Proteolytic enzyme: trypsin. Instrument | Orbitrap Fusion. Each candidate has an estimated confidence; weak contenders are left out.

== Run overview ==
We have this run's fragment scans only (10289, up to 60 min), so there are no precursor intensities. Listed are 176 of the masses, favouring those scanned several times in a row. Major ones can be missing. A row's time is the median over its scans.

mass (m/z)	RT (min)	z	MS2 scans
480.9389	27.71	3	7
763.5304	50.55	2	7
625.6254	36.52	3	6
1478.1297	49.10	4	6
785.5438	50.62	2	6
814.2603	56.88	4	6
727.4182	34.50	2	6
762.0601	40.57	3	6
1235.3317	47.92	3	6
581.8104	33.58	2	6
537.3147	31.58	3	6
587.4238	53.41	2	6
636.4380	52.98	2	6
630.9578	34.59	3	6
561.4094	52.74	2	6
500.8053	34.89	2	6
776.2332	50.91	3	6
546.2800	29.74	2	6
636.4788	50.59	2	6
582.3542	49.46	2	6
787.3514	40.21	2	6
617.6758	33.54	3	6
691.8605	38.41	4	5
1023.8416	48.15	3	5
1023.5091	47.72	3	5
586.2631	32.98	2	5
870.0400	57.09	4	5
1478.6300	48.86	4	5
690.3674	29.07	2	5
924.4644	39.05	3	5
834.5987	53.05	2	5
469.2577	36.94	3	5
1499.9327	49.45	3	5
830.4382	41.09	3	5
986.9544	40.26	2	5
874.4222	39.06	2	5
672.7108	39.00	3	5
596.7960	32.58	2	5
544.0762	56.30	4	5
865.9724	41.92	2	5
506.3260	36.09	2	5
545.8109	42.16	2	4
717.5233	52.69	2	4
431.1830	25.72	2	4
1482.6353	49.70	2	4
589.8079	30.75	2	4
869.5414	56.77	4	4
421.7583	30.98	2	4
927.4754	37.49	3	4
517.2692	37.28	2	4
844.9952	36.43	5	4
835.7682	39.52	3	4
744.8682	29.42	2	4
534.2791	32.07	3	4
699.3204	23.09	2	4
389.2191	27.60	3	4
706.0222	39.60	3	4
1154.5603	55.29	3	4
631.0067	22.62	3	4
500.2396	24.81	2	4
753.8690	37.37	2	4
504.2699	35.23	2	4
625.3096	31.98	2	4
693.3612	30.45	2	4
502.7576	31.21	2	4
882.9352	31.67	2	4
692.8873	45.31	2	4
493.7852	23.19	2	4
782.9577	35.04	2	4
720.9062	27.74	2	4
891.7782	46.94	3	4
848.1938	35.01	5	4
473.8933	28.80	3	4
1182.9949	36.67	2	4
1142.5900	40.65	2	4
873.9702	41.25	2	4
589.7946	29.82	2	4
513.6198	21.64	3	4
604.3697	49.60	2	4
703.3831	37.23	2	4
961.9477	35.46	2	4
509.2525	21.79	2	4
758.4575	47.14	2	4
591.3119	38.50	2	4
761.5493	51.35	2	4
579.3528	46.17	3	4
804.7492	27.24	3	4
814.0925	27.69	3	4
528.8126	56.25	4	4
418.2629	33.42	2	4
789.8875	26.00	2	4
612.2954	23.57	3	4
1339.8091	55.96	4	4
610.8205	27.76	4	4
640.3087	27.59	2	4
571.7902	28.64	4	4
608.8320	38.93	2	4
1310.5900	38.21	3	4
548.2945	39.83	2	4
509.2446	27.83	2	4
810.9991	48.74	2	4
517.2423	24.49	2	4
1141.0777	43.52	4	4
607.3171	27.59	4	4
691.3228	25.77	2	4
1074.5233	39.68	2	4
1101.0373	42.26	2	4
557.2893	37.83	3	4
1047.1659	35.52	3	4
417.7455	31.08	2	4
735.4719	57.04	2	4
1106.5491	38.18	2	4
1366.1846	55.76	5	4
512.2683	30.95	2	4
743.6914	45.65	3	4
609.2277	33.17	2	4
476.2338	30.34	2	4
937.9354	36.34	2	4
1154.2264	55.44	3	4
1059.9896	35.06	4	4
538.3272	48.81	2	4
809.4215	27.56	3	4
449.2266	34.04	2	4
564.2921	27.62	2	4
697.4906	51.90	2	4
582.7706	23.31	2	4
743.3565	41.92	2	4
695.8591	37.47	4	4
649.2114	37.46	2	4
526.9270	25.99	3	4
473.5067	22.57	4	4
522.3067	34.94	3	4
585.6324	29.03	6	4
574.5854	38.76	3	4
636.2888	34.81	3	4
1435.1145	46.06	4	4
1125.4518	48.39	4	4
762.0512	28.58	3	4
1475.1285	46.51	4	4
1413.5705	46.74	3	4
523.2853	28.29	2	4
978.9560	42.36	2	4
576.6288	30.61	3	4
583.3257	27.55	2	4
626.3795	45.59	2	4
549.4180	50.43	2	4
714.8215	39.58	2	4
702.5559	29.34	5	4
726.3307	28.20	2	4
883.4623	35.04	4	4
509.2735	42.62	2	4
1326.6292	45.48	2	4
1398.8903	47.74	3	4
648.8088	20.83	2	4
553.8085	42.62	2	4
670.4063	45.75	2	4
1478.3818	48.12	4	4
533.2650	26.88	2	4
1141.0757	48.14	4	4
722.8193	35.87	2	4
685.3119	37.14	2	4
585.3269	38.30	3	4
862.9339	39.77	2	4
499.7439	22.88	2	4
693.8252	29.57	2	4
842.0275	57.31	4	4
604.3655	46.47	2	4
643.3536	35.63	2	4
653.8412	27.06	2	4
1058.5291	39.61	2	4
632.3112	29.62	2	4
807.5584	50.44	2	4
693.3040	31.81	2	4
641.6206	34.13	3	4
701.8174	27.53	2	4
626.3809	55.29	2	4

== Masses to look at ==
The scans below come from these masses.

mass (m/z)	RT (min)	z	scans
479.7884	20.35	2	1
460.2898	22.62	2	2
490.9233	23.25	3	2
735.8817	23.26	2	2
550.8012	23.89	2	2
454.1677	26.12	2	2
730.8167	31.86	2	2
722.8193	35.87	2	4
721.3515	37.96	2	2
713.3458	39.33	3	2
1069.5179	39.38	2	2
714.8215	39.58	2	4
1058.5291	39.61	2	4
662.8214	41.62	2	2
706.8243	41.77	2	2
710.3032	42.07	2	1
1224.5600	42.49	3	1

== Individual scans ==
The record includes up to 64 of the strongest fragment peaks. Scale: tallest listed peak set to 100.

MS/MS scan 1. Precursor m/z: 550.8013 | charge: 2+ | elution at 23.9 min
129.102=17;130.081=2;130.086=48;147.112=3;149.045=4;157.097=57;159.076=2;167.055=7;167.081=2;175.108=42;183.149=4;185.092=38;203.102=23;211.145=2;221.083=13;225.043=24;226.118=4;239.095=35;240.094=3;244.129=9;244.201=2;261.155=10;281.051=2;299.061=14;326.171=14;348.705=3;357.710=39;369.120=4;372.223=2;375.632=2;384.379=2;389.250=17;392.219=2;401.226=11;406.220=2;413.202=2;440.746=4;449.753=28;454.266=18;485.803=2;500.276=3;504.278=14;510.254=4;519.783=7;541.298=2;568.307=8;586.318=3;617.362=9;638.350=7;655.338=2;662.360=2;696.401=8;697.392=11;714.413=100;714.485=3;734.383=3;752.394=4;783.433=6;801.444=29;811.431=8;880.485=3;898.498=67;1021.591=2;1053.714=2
Annotated peaks: {"147.112": "y1", "261.155": "y2", "389.250": "y3", "504.278": "y4", "617.362": "y5", "714.413": "y6", "357.710": "y6 2+", "801.444": "y7", "401.226": "y7 2+", "898.498": "y8", "449.753": "y8 2+", "500.276": "y9 2+", "203.102": "b2", "129.102": "y1-H2O", "130.086": "y1-NH3", "244.129": "y2-NH3", "372.223": "y3-NH3", "696.401": "y6-H2O", "697.392": "y6-NH3", "348.705": "y6-H2O 2+", "783.433": "y7-H2O", "392.219": "y7-H2O 2+", "880.485": "y8-H2O", "440.746": "y8-H2O 2+", "185.092": "b2-H2O", "175.108": "a2", "183.149": "internal PL-CO", "211.145": "internal PL", "326.171": "internal PLD", "413.202": "internal SPLD", "454.266": "internal PLDK", "510.254": "internal PSPLD", "568.307": "internal PLDKN", "638.350": "internal PSPLDK"}
Candidate peptides: {"TTPSPLDKNK": "firm"}

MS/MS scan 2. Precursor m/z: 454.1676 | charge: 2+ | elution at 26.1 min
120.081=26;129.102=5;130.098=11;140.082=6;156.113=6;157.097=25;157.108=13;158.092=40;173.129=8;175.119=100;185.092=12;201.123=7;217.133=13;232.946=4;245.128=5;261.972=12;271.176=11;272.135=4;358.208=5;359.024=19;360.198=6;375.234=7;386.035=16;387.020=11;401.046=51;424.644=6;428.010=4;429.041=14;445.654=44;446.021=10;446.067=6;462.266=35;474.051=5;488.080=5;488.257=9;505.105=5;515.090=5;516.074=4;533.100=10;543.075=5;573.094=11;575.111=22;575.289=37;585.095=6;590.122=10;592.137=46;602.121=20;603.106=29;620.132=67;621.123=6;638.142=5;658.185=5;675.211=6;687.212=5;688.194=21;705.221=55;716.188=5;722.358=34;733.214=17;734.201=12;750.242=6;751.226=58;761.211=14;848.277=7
Annotated peaks: nothing assigned
Candidate peptides: no peptide assigned

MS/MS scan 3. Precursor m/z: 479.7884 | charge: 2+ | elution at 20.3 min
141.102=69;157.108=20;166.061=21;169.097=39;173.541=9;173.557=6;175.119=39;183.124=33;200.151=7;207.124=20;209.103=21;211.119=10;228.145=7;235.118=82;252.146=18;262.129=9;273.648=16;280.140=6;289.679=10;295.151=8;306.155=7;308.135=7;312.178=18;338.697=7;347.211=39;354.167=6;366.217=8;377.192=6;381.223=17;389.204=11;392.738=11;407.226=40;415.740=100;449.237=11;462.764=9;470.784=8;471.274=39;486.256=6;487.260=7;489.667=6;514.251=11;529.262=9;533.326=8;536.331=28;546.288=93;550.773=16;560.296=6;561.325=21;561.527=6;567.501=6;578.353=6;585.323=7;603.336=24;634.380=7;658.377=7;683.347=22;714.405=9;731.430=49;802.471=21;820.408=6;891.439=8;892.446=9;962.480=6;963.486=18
Annotated peaks: {"381.223": "y3", "634.380": "y5", "731.430": "y6", "366.217": "y6 2+", "802.471": "y7", "228.145": "b2", "578.353": "b5", "289.679": "b5 2+", "714.405": "y6-NH3", "211.119": "b2-NH3", "561.325": "b5-NH3", "658.377": "b6-NH3", "200.151": "a2", "470.784": "prec-H2O 2+", "471.274": "prec-NH3 2+"}
Candidate peptides: {"RAPPRPHK": "good"}
Probable second peptide in the scan: APAPHAAHHPHHR, 3+, precursor 479.25. Ions: b2 169.097, y1 175.119, y2 312.178, y3 449.237, y4 546.288, y5 683.347, y6 820.408, y7 891.439, y8 962.480

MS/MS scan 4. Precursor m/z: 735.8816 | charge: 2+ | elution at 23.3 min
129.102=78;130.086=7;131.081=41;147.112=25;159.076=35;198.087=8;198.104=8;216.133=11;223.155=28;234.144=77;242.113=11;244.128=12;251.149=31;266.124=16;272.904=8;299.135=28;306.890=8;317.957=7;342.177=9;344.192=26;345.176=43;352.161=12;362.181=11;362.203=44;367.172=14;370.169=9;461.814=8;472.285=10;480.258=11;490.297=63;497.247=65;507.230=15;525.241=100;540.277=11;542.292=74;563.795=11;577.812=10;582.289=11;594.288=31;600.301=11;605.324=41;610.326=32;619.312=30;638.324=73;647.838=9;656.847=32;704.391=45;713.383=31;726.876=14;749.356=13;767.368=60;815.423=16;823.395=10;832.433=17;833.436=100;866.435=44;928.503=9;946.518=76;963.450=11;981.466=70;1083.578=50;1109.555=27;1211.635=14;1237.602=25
Annotated peaks: {"147.112": "y1", "234.144": "y2", "362.203": "y3", "490.297": "y4", "605.324": "y5", "704.391": "y6", "833.436": "y7", "946.518": "y8", "1083.578": "y9", "542.292": "y9 2+", "577.812": "y10 2+", "1211.635": "y11", "656.847": "y12 2+", "159.076": "b2", "525.241": "b6", "638.324": "b7", "767.368": "b8", "866.435": "b9", "981.466": "b10", "1109.555": "b11", "619.312": "b12 2+", "129.102": "y1-H2O", "130.086": "y1-NH3", "216.133": "y2-H2O", "344.192": "y3-H2O", "345.176": "y3-NH3", "472.285": "y4-H2O", "815.423": "y7-H2O", "928.503": "y8-H2O", "647.838": "y12-H2O 2+", "242.113": "b3-H2O", "299.135": "b4-H2O", "370.169": "b5-H2O", "507.230": "b6-H2O", "749.356": "b8-H2O", "963.450": "b10-H2O", "131.081": "a2", "497.247": "a6", "610.326": "a7", "726.876": "prec-H2O 2+", "223.155": "internal HI-CO", "244.128": "internal DK", "251.149": "internal HI", "266.124": "internal GAH", "367.172": "internal TGAH"}
Candidate peptides: {"SATGAHIEVDKQSK": "firm"}

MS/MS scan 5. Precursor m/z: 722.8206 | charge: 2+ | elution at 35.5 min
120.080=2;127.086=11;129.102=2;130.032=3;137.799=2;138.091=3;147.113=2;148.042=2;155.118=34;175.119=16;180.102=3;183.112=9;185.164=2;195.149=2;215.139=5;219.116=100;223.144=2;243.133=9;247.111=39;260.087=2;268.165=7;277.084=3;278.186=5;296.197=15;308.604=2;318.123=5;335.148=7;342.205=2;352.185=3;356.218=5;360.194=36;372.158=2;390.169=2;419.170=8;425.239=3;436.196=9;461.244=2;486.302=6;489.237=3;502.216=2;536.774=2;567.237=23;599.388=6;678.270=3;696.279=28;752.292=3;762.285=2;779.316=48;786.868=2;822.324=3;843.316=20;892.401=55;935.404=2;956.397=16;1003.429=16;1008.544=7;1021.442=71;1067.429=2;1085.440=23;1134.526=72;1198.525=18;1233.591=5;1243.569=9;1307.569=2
Annotated peaks: {"175.119": "y1", "335.148": "y2", "436.196": "y3", "567.237": "y4", "696.279": "y5", "843.316": "y6", "956.397": "y7", "1085.440": "y8", "1198.525": "y9", "247.111": "b2", "360.194": "b3", "489.237": "b4", "318.123": "y2-NH3", "419.170": "y3-NH3", "678.270": "y5-H2O", "779.316": "y6-CH4SO", "892.401": "y7-CH4SO", "1021.442": "y8-CH4SO", "1067.429": "y8-H2O", "1134.526": "y9-CH4SO", "1233.591": "y10-CH4SO", "183.112": "b2-CH4SO", "296.197": "b3-CH4SO", "425.239": "b4-CH4SO", "219.116": "a2", "461.244": "a4", "215.139": "internal LE-CO", "243.133": "internal LE", "277.084": "internal M(ox)E", "356.218": "internal LEL", "372.158": "internal ELM(ox)-H2O", "390.169": "internal ELM(ox)"}
Candidate peptides: {"M(ox)VLELM(ox)EMTC(cam)R": "firm"}

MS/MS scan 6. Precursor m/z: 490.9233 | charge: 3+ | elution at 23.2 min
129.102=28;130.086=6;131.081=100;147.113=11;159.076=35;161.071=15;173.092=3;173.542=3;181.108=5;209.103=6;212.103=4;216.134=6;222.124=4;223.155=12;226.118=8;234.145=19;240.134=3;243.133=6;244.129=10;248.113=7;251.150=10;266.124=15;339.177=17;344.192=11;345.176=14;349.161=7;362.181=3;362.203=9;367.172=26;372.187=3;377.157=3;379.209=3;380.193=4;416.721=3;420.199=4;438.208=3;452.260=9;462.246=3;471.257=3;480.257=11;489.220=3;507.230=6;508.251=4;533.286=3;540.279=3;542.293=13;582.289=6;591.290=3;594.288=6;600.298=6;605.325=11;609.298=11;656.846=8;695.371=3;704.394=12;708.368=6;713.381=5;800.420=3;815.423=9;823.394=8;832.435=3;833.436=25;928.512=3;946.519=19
The same neutral mass as scan 4, in a different charge state and at about the same time. Shared peaks include that scan's y2, y3, y5, y6, y7, y8, y9 2+ and y12 2+.
Annotated peaks: {"147.113": "y1", "234.145": "y2", "362.203": "y3", "605.325": "y5", "704.394": "y6", "833.436": "y7", "946.519": "y8", "542.293": "y9 2+", "656.846": "y12 2+", "159.076": "b2", "129.102": "y1-H2O", "130.086": "y1-NH3", "216.134": "y2-H2O", "344.192": "y3-H2O", "345.176": "y3-NH3", "173.092": "y3-NH3 2+", "815.423": "y7-H2O", "928.512": "y8-H2O", "533.286": "y9-H2O 2+", "507.230": "b6-H2O", "131.081": "a2", "181.108": "internal AH-CO", "209.103": "internal AH", "223.155": "internal HI-CO", "243.133": "internal IE", "244.129": "internal DK", "251.150": "internal HI", "266.124": "internal GAH", "362.181": "internal HIE-H2O", "367.172": "internal TGAH", "372.187": "internal DKQ", "379.209": "internal GAHI", "380.193": "internal HIE", "471.257": "internal VDKQ"}
Candidate peptides: {"SATGAHIEVDKQSK": "firm"}

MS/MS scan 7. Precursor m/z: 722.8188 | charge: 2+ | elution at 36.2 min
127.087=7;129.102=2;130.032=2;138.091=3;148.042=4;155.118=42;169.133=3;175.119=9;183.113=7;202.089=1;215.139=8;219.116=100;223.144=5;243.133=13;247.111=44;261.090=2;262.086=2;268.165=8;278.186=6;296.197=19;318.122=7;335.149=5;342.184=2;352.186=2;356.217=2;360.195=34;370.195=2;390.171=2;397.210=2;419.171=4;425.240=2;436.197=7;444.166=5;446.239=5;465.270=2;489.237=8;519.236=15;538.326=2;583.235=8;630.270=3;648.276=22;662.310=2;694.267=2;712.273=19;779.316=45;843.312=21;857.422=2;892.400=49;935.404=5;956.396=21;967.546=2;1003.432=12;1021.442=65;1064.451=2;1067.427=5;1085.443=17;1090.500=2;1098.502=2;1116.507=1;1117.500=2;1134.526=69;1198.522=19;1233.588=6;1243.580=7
Same precursor as scan 5. A modification may sit on another residue here, which would move the fragments between the two sites. The peaks in common include that scan's b4, y1, y2, y3, y6, y7, y8 and y9.
Annotated peaks: {"175.119": "y1", "335.149": "y2", "436.197": "y3", "583.235": "y4", "712.273": "y5", "843.312": "y6", "956.396": "y7", "1085.443": "y8", "1198.522": "y9", "247.111": "b2", "360.195": "b3", "489.237": "b4", "318.122": "y2-NH3", "419.171": "y3-NH3", "519.236": "y4-CH4SO", "648.276": "y5-CH4SO", "694.267": "y5-H2O", "779.316": "y6-CH4SO", "892.400": "y7-CH4SO", "1021.442": "y8-CH4SO", "1067.427": "y8-H2O", "1134.526": "y9-CH4SO", "1233.588": "y10-CH4SO", "183.113": "b2-CH4SO", "296.197": "b3-CH4SO", "342.184": "b3-H2O", "425.240": "b4-CH4SO", "538.326": "b5-CH4SO", "219.116": "a2", "215.139": "internal LE-CO", "243.133": "internal LE", "261.090": "internal ME", "262.086": "internal TC(cam)", "356.217": "internal LEL"}
Candidate peptides: {"M(ox)VLELMEM(ox)TC(cam)R": "firm"}

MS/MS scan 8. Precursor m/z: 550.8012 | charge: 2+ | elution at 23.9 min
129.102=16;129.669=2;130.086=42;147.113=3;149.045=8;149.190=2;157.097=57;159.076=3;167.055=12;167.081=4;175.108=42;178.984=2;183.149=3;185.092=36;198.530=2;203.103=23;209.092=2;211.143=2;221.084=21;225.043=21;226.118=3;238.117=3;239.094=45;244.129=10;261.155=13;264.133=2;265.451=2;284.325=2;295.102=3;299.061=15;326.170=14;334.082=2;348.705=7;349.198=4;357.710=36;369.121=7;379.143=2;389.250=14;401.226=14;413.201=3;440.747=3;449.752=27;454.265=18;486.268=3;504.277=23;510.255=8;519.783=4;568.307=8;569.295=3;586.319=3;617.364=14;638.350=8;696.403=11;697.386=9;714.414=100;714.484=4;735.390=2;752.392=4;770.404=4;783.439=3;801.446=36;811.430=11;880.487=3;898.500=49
The same precursor as scan 1 and at about the same time. Shared peaks include scan 1's y4, y5, y6, y6 2+, y7, y7 2+, y8 and y8 2+.
Annotated peaks: {"147.113": "y1", "261.155": "y2", "389.250": "y3", "504.277": "y4", "617.364": "y5", "714.414": "y6", "357.710": "y6 2+", "801.446": "y7", "401.226": "y7 2+", "898.500": "y8", "449.752": "y8 2+", "203.103": "b2", "129.102": "y1-H2O", "130.086": "y1-NH3", "244.129": "y2-NH3", "486.268": "y4-H2O", "696.403": "y6-H2O", "697.386": "y6-NH3", "348.705": "y6-H2O 2+", "349.198": "y6-NH3 2+", "783.439": "y7-H2O", "880.487": "y8-H2O", "440.747": "y8-H2O 2+", "185.092": "b2-H2O", "175.108": "a2", "183.149": "internal PL-CO", "211.143": "internal PL", "326.170": "internal PLD", "413.201": "internal SPLD", "454.265": "internal PLDK", "510.255": "internal PSPLD", "568.307": "internal PLDKN", "638.350": "internal PSPLDK"}
Candidate peptides: {"TTPSPLDKNK": "firm"}

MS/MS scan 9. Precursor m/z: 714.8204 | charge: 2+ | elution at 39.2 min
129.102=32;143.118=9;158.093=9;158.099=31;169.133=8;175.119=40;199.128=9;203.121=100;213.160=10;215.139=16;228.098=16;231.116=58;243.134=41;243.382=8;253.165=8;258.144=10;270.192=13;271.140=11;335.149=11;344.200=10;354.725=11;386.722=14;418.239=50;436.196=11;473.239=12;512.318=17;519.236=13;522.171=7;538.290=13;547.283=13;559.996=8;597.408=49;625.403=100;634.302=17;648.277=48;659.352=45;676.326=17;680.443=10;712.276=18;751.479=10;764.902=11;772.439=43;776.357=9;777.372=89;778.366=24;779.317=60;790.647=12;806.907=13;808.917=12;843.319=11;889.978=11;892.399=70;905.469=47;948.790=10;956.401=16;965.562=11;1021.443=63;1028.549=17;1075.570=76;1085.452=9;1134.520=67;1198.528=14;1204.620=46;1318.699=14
Compared with scan 7, the neutral mass is about 16.00 Da lighter. Shared peaks include scan 7's y1, y2, y3, y5, y6, y7, y8 and y9. Shifted by that mass: that scan's b2 to 231.116, b3 to 344.200, b4 to 473.239.
Annotated peaks: {"175.119": "y1", "335.149": "y2", "436.196": "y3", "712.276": "y5", "843.319": "y6", "956.401": "y7", "1085.452": "y8", "1198.528": "y9", "231.116": "b2", "344.200": "b3", "473.239": "b4", "158.093": "y1-NH3", "519.236": "y4-CH4SO", "648.277": "y5-CH4SO", "779.317": "y6-CH4SO", "892.399": "y7-CH4SO", "1021.443": "y8-CH4SO", "203.121": "a2"}
Candidate peptides: {"MVLELMEM(ox)TC(cam)R": "good"}

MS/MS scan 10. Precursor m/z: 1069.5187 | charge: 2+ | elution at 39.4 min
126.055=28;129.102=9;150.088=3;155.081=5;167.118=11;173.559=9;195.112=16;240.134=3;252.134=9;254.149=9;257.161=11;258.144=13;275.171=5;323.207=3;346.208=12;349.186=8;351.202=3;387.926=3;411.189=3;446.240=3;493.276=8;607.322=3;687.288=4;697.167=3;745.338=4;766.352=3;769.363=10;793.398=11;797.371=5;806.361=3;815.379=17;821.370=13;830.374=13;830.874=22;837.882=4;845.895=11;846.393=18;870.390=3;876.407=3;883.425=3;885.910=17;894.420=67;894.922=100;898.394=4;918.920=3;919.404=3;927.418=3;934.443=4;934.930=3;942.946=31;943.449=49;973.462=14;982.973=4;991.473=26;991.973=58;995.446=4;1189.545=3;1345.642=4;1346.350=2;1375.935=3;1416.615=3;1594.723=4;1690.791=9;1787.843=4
Annotated peaks: {"275.171": "y2", "346.208": "y3", "493.276": "y4", "607.322": "y5", "793.398": "y6", "797.371": "y14 2+", "1690.791": "y15", "845.895": "y15 2+", "1787.843": "y16", "894.420": "y16 2+", "942.946": "y17 2+", "991.473": "y18 2+", "254.149": "b3", "351.202": "b4", "1345.642": "b14", "257.161": "y2-H2O", "258.144": "y2-NH3", "885.910": "y16-NH3 2+", "129.102": "a2", "323.207": "a4", "252.134": "internal PPG", "349.186": "internal PPPG", "446.240": "internal PPPPG", "846.393": "y15 2+ iso1", "894.922": "y16 2+ iso1", "943.449": "y17 2+ iso1", "991.973": "y18 2+ iso1"}
Candidate peptides: {"GVPPPPGPPSEPVDWNFAQK with a sodium ion in place of a proton (+21.982 Da) (unlocalised)": "good"}

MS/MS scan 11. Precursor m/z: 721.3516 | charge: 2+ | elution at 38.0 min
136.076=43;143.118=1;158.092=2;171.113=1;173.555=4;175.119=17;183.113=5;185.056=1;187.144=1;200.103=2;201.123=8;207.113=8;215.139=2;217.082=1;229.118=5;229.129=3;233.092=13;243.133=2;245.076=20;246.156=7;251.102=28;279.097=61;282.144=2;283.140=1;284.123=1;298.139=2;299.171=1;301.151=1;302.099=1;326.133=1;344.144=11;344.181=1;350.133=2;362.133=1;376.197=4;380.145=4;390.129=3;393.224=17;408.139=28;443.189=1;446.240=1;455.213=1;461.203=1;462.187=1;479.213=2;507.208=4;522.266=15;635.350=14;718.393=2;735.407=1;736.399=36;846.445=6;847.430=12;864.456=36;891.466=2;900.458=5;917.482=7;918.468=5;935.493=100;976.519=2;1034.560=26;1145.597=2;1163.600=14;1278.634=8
Annotated peaks: {"175.119": "y1", "246.156": "y2", "393.224": "y3", "522.266": "y4", "635.350": "y5", "736.399": "y6", "864.456": "y7", "935.493": "y8", "1034.560": "y9", "1163.600": "y10", "1278.634": "y11", "279.097": "b2", "408.139": "b3", "507.208": "b4", "158.092": "y1-NH3", "229.129": "y2-NH3", "376.197": "y3-NH3", "718.393": "y6-H2O", "846.445": "y7-H2O", "847.430": "y7-NH3", "917.482": "y8-H2O", "918.468": "y8-NH3", "1145.597": "y10-H2O", "390.129": "b3-H2O", "251.102": "a2", "380.145": "a3", "479.213": "a4", "143.118": "internal VA-CO", "171.113": "internal VA", "187.144": "internal TL-CO", "200.103": "internal AQ", "201.123": "internal EV-CO", "215.139": "internal TL", "217.082": "internal DE-CO", "229.118": "internal EV", "243.133": "internal LE", "245.076": "internal DE", "283.140": "internal AQT-H2O", "299.171": "internal VAQ", "301.151": "internal AQT", "326.133": "internal DEV-H2O", "344.144": "internal DEV", "344.181": "internal TLE", "136.076": "imm(Y)"}
Candidate peptides: {"YDEVAQTLEFAR": "firm"}

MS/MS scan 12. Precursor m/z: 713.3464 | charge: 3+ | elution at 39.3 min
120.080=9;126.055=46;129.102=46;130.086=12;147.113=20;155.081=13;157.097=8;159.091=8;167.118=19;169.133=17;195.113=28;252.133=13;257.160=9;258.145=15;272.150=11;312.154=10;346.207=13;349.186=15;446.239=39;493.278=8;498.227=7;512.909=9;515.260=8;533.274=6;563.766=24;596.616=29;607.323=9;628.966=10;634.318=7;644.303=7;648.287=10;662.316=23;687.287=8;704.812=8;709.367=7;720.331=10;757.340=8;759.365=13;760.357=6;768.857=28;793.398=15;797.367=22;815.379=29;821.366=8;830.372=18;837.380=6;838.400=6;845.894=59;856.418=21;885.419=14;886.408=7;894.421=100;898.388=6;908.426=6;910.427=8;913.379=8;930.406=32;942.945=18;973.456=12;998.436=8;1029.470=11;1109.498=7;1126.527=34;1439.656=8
The same neutral mass as scan 10, at another charge and at about the same time. A modification may sit on another residue here, which would move the fragments between the two sites. The peaks in common include that scan's y3, y4, y5, y6, y14 2+, y15 2+, y16 2+ and y17 2+.
Annotated peaks: {"147.113": "y1", "346.207": "y3", "493.278": "y4", "607.323": "y5", "793.398": "y6", "930.406": "y7", "1029.470": "y8", "1126.527": "y9", "563.766": "y9 2+", "1439.656": "y12", "720.331": "y12 2+", "768.857": "y13 2+", "797.367": "y14 2+", "845.894": "y15 2+", "894.421": "y16 2+", "942.945": "y17 2+", "628.966": "y17 3+", "157.097": "b2", "130.086": "y1-NH3", "257.160": "y2-H2O", "258.145": "y2-NH3", "913.379": "y7-NH3", "1109.498": "y9-NH3", "837.380": "y15-NH3 2+", "885.419": "y16-H2O 2+", "129.102": "a2", "155.081": "internal PG", "167.118": "internal PP-CO", "195.113": "internal PP", "252.133": "internal PPG", "349.186": "internal PPPG", "446.239": "internal PPPPG", "533.274": "internal PPGPPS", "120.080": "imm(F)", "159.091": "imm(W)"}
Candidate peptides: {"GVPPPPGPPSEPVDWNFAQK and a sodium ion in place of a proton (+21.982 Da), position not fixed by the fragments": "good"}

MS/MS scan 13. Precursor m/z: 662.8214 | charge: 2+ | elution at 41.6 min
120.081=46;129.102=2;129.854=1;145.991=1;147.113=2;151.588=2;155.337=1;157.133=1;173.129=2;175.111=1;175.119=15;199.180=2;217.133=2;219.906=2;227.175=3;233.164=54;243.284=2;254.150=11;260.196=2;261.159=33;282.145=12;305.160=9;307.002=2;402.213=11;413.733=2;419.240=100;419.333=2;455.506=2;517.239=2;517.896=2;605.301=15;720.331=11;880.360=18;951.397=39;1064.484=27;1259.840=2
Annotated peaks: {"175.119": "y1", "419.240": "y3", "880.360": "y7", "951.397": "y8", "1064.484": "y9", "261.159": "b2", "720.331": "b6", "305.160": "y2-NH3", "402.213": "y3-NH3", "517.239": "y4-NH3", "233.164": "a2", "199.180": "internal LL-CO", "227.175": "internal LL", "120.081": "imm(F)"}
Candidate peptides: {"FLLAC(cam)DADPFR": "firm"}

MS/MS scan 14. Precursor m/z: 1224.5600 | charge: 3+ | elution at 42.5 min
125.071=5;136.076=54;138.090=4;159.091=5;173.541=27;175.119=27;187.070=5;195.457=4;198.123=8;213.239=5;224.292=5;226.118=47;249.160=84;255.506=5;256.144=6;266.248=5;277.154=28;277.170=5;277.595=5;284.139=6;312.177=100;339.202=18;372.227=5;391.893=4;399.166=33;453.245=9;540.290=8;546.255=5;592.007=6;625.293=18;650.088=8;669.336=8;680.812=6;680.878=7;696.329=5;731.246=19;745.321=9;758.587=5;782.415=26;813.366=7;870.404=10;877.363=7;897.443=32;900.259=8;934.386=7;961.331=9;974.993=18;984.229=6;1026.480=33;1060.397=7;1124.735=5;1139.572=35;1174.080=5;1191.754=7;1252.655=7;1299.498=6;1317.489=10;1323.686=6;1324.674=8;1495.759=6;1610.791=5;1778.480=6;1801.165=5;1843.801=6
Annotated peaks: {"175.119": "y1", "312.177": "y2", "540.290": "y4", "669.336": "y5", "782.415": "y6", "897.443": "y7", "1026.480": "y8", "1139.572": "y9", "1252.655": "y10", "1323.686": "y11", "974.993": "y17 2+", "277.154": "b2", "249.160": "a2", "187.070": "internal GE", "198.123": "internal PQ-CO", "226.118": "internal PQ", "256.144": "internal PW-CO", "284.139": "internal PW", "339.202": "internal PQL", "399.166": "internal PWD", "731.246": "internal PWDGC(cam)D", "136.076": "imm(Y)", "159.091": "imm(W)"}
Candidate peptides: {"YLEPWDGC(cam)DTEVGEAPQLN(deam)GDALLEDLELDHR isolated at M+1": "good"}

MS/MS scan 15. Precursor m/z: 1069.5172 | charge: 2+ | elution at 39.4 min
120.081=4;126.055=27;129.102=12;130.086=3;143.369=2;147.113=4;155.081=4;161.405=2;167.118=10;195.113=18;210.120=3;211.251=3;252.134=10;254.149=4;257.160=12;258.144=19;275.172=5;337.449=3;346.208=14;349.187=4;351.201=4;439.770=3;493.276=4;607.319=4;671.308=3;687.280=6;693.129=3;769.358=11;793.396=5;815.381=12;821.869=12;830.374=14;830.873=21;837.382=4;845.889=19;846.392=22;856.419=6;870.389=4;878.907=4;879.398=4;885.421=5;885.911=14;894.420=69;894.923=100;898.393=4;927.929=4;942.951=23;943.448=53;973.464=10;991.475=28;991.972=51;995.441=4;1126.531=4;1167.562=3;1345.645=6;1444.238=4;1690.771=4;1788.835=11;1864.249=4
The same neutral mass as scan 12, in a different charge state and at about the same time. Shared peaks include that scan's y3, y4, y5, y6, y9, y15 2+, y16 2+ and y17 2+.
Annotated peaks: {"147.113": "y1", "275.172": "y2", "346.208": "y3", "493.276": "y4", "607.319": "y5", "793.396": "y6", "1126.531": "y9", "1690.771": "y15", "845.889": "y15 2+", "894.420": "y16 2+", "942.951": "y17 2+", "991.475": "y18 2+", "254.149": "b3", "351.201": "b4", "1345.645": "b14", "130.086": "y1-NH3", "257.160": "y2-H2O", "258.144": "y2-NH3", "837.382": "y15-NH3 2+", "885.421": "y16-H2O 2+", "885.911": "y16-NH3 2+", "129.102": "a2", "252.134": "internal PPG", "349.187": "internal PPPG", "120.081": "imm(F)", "846.392": "y15 2+ iso1", "894.923": "y16 2+ iso1", "943.448": "y17 2+ iso1", "991.972": "y18 2+ iso1"}
Candidate peptides: {"GVPPPPGPPSEPVDWNFAQK plus a sodium ion in place of a proton (+21.982 Da), site not determined": "good"}

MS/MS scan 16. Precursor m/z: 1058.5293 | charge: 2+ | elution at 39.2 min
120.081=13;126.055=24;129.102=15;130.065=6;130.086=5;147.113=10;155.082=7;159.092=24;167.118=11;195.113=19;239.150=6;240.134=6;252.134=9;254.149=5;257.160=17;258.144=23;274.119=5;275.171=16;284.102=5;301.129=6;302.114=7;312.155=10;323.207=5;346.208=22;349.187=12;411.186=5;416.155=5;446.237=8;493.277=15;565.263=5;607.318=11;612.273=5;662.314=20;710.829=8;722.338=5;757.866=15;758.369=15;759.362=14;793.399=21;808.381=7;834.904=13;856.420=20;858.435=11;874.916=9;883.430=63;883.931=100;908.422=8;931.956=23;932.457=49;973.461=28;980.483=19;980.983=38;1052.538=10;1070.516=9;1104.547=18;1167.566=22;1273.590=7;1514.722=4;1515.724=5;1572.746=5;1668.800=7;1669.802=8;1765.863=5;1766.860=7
Relative to scan 12, this peptide measures about 21.97 Da lighter. Shared peaks include that scan's y1, y3, y4, y5 and y6. Moved by the same mass, divided by the ion's charge: that scan's y7 to 908.422, y9 to 1104.547, y13 2+ to 757.866, y15 2+ to 834.904, y16 2+ to 883.430.
Annotated peaks: {"147.113": "y1", "275.171": "y2", "346.208": "y3", "493.277": "y4", "607.318": "y5", "793.399": "y6", "908.422": "y7", "1104.547": "y9", "1514.722": "y13", "757.866": "y13 2+", "1668.800": "y15", "834.904": "y15 2+", "1765.863": "y16", "883.430": "y16 2+", "931.956": "y17 2+", "980.483": "y18 2+", "254.149": "b3", "130.086": "y1-NH3", "257.160": "y2-H2O", "258.144": "y2-NH3", "874.916": "y16-NH3 2+", "129.102": "a2", "252.134": "internal PPG", "312.155": "internal PVD", "349.187": "internal PPPG", "411.186": "internal PPSE", "416.155": "internal DWN", "446.237": "internal PPPPG", "565.263": "internal PGPPSE", "612.273": "internal PVDWN", "120.081": "imm(F)", "159.092": "imm(W)", "758.369": "y13 2+ iso1", "883.931": "y16 2+ iso1", "932.457": "y17 2+ iso1", "980.983": "y18 2+ iso1", "1515.724": "y13 iso1", "1669.802": "y15 iso1", "1766.860": "y16 iso1"}
Candidate peptides: {"GVPPPPGPPSEPVDWNFAQK": "firm"}

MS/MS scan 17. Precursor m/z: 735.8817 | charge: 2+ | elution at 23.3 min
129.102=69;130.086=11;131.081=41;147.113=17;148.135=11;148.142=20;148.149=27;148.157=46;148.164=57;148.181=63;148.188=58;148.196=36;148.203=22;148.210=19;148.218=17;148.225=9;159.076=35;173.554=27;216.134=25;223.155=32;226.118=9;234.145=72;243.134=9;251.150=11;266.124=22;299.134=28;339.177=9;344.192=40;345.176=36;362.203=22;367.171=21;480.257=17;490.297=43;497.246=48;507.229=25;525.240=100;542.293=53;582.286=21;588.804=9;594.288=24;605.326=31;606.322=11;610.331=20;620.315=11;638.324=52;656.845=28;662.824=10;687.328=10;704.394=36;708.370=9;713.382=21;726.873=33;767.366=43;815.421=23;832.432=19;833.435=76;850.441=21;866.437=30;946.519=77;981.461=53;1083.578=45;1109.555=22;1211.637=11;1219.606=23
Same precursor as scan 4 and at about the same time. Recurring here: that scan's y5, y6, y7, y8, y9, y9 2+, y11 and y12 2+.
Annotated peaks: {"147.113": "y1", "234.145": "y2", "362.203": "y3", "490.297": "y4", "605.326": "y5", "704.394": "y6", "833.435": "y7", "946.519": "y8", "1083.578": "y9", "542.293": "y9 2+", "1211.637": "y11", "606.322": "y11 2+", "656.845": "y12 2+", "159.076": "b2", "525.240": "b6", "638.324": "b7", "767.366": "b8", "866.437": "b9", "981.461": "b10", "1109.555": "b11", "662.824": "b13 2+", "129.102": "y1-H2O", "130.086": "y1-NH3", "216.134": "y2-H2O", "344.192": "y3-H2O", "345.176": "y3-NH3", "815.421": "y7-H2O", "299.134": "b4-H2O", "507.229": "b6-H2O", "620.315": "b7-H2O", "1219.606": "b12-H2O", "131.081": "a2", "497.246": "a6", "610.331": "a7", "726.873": "prec-H2O 2+", "223.155": "internal HI-CO", "243.134": "internal IE", "251.150": "internal HI", "266.124": "internal GAH", "367.171": "internal TGAH"}
Candidate peptides: {"SATGAHIEVDKQSK": "firm"}

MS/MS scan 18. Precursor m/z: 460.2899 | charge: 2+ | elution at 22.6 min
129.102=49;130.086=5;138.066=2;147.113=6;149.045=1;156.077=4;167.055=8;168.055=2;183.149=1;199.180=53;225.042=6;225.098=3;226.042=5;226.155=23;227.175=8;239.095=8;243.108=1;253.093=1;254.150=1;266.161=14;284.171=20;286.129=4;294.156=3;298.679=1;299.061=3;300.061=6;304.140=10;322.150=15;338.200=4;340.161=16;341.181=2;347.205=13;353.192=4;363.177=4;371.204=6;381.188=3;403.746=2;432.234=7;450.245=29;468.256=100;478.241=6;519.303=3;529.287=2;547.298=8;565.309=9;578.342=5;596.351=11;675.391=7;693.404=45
Annotated peaks: {"147.113": "y1", "284.171": "y2", "371.204": "y3", "468.256": "y4", "596.351": "y5", "298.679": "y5 2+", "693.404": "y6", "347.205": "y6 2+", "403.746": "y7 2+", "227.175": "b2", "129.102": "y1-H2O", "130.086": "y1-NH3", "266.161": "y2-H2O", "353.192": "y3-H2O", "450.245": "y4-H2O", "578.342": "y5-H2O", "675.391": "y6-H2O", "338.200": "y6-H2O 2+", "199.180": "a2", "225.098": "internal SH", "226.155": "internal PK", "304.140": "internal PSH-H2O", "322.150": "internal PSH", "547.298": "internal PKPSH"}
Candidate peptides: {"ILPKPSHK": "firm"}

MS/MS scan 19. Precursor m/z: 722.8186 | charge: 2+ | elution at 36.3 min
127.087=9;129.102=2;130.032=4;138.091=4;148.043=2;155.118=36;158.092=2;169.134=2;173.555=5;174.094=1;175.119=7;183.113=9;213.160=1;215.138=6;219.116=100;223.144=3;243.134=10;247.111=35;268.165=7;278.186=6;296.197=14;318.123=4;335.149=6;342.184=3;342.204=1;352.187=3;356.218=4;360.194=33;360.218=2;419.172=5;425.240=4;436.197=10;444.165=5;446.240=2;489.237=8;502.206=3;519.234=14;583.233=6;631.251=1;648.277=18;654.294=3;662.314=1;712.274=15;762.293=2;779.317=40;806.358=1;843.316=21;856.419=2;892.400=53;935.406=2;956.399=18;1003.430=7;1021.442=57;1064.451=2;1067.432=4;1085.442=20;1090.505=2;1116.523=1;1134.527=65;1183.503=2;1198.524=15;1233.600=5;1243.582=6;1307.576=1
The same precursor as scan 7 and at about the same time. Shared peaks include that scan's y2, y3, y4, y5, y6, y7, y8 and y9.
Annotated peaks: {"175.119": "y1", "335.149": "y2", "436.197": "y3", "583.233": "y4", "712.274": "y5", "843.316": "y6", "956.399": "y7", "1085.442": "y8", "1198.524": "y9", "247.111": "b2", "360.194": "b3", "489.237": "b4", "158.092": "y1-NH3", "318.123": "y2-NH3", "419.172": "y3-NH3", "519.234": "y4-CH4SO", "648.277": "y5-CH4SO", "779.317": "y6-CH4SO", "892.400": "y7-CH4SO", "1021.442": "y8-CH4SO", "1067.432": "y8-H2O", "1134.527": "y9-CH4SO", "1233.600": "y10-CH4SO", "183.113": "b2-CH4SO", "296.197": "b3-CH4SO", "342.184": "b3-H2O", "425.240": "b4-CH4SO", "219.116": "a2", "213.160": "internal VL", "215.138": "internal LE-CO", "243.134": "internal LE", "342.204": "internal VLE", "356.218": "internal LEL"}
Candidate peptides: {"M(ox)VLELMEM(ox)TC(cam)R": "firm"}

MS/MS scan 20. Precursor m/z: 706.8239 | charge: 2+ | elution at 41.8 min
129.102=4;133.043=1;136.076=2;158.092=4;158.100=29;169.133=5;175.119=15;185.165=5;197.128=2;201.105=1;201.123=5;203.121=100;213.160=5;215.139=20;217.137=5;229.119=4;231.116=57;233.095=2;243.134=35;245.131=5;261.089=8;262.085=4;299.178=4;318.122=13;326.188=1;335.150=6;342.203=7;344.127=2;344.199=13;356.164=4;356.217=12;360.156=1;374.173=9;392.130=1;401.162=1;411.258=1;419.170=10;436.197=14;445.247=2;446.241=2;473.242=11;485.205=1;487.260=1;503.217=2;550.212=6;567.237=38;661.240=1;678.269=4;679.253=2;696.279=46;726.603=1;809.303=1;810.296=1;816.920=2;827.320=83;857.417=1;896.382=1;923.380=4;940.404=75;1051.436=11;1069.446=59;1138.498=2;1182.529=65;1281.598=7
Against scan 9, this peptide measures about 15.99 Da lighter. The peaks in common include scan 9's b2, b3, b4, y1, y2 and y3. Shifted by that mass: scan 9's y5 to 696.279, y6 to 827.320, y7 to 940.404, y8 to 1069.446, y9 to 1182.529.
Annotated peaks: {"175.119": "y1", "335.150": "y2", "436.197": "y3", "567.237": "y4", "696.279": "y5", "827.320": "y6", "940.404": "y7", "1069.446": "y8", "1182.529": "y9", "1281.598": "y10", "231.116": "b2", "344.199": "b3", "473.242": "b4", "158.092": "y1-NH3", "318.122": "y2-NH3", "419.170": "y3-NH3", "550.212": "y4-NH3", "678.269": "y5-H2O", "679.253": "y5-NH3", "809.303": "y6-H2O", "810.296": "y6-NH3", "923.380": "y7-NH3", "1051.436": "y8-H2O", "326.188": "b3-H2O", "203.121": "a2", "445.247": "a4", "185.165": "internal VL-CO", "213.160": "internal VL", "215.139": "internal LE-CO", "217.137": "internal LM-CO", "233.095": "internal MT", "243.134": "internal LE", "245.131": "internal LM", "261.089": "internal ME", "262.085": "internal TC(cam)", "342.203": "internal VLE", "356.164": "internal ELM-H2O", "356.217": "internal LEL", "374.173": "internal ELM", "392.130": "internal MEM", "487.260": "internal LELM", "503.217": "internal ELME", "133.043": "imm(C(cam))"}
Candidate peptides: {"MVLELMEMTC(cam)R": "firm"}

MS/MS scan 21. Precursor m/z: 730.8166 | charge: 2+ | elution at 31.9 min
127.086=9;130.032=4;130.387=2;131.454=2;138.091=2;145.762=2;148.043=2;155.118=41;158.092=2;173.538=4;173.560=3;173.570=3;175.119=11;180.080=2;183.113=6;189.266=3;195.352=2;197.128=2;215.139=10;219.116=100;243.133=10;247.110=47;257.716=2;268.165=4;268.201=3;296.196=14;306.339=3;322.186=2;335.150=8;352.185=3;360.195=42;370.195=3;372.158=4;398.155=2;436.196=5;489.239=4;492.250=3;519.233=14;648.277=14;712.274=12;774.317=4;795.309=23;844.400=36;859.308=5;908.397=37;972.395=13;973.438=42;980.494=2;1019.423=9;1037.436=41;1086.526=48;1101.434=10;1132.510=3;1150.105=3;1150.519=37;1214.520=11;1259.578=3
Relative to scan 5, this peptide measures about 15.99 Da heavier. Shared peaks include scan 5's b2, b3, b4, y1, y2 and y3. Moved by the same mass: scan 5's y6 to 859.308, y7 to 972.395, y8 to 1101.434, y9 to 1214.520.
Annotated peaks: {"175.119": "y1", "335.150": "y2", "436.196": "y3", "859.308": "y6", "972.395": "y7", "1101.434": "y8", "1214.520": "y9", "247.110": "b2", "360.195": "b3", "489.239": "b4", "158.092": "y1-NH3", "183.113": "b2-CH4SO", "296.196": "b3-CH4SO", "219.116": "a2"}
Candidate peptides: {"M(ox)VLELM(diox)EMTC(cam)R": "fair", "M(ox)VLELMEM(diox)TC(cam)R": "speculative"}

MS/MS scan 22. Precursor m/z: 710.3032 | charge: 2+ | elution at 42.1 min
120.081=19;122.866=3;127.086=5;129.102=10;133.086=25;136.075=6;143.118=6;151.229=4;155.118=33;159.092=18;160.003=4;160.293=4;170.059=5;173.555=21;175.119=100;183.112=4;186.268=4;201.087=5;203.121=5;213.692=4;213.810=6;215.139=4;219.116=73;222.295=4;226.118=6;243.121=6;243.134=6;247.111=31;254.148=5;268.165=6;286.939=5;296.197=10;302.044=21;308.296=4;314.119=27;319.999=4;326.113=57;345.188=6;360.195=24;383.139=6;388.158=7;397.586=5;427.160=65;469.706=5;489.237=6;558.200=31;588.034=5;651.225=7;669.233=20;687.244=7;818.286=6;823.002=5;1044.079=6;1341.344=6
Compared with scan 9, the neutral mass is about 9.03 Da lighter. The peaks in common include scan 9's y1. Moved by the same mass: that scan's y2 to 326.113, y3 to 427.160.
Annotated peaks: {"175.119": "y1", "326.113": "y2", "427.160": "y3", "558.200": "y4", "687.244": "y5", "818.286": "y6", "247.111": "b2", "360.195": "b3", "489.237": "b4", "669.233": "y5-H2O", "183.112": "b2-CH4SO", "296.197": "b3-CH4SO", "219.116": "a2", "215.139": "internal LE-CO", "243.134": "internal LE"}
Candidate peptides: {"M(ox)VLELMEMTC(triox)R": "good"}

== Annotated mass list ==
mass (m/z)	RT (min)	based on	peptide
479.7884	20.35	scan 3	RAPPRPHK
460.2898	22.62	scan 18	ILPKPSHK
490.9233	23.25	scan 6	SATGAHIEVDKQSK
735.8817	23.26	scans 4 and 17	SATGAHIEVDKQSK
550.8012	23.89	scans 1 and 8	TTPSPLDKNK
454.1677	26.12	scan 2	no label
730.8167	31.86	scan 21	M(ox)VLELM(diox)EMTC(cam)R (site uncertain)
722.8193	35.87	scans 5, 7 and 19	M(ox)VLELM(ox)EMTC(cam)R
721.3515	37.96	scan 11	YDEVAQTLEFAR
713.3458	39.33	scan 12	GVPPPPGPPSEPVDWNFAQK with a sodium ion in place of a proton (+21.982 Da) (unlocalised)
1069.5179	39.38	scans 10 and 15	GVPPPPGPPSEPVDWNFAQK, carrying a sodium ion in place of a proton (+21.982 Da) at an undetermined site
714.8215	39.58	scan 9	MVLELMEM(ox)TC(cam)R
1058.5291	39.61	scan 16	GVPPPPGPPSEPVDWNFAQK
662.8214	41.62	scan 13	FLLAC(cam)DADPFR
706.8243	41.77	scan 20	MVLELMEMTC(cam)R
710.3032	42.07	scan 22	M(ox)VLELMEMTC(triox)R
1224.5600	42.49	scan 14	YLEPWDGC(cam)DTEVGEAPQLN(deam)GDALLEDLELDHR isolated at M+1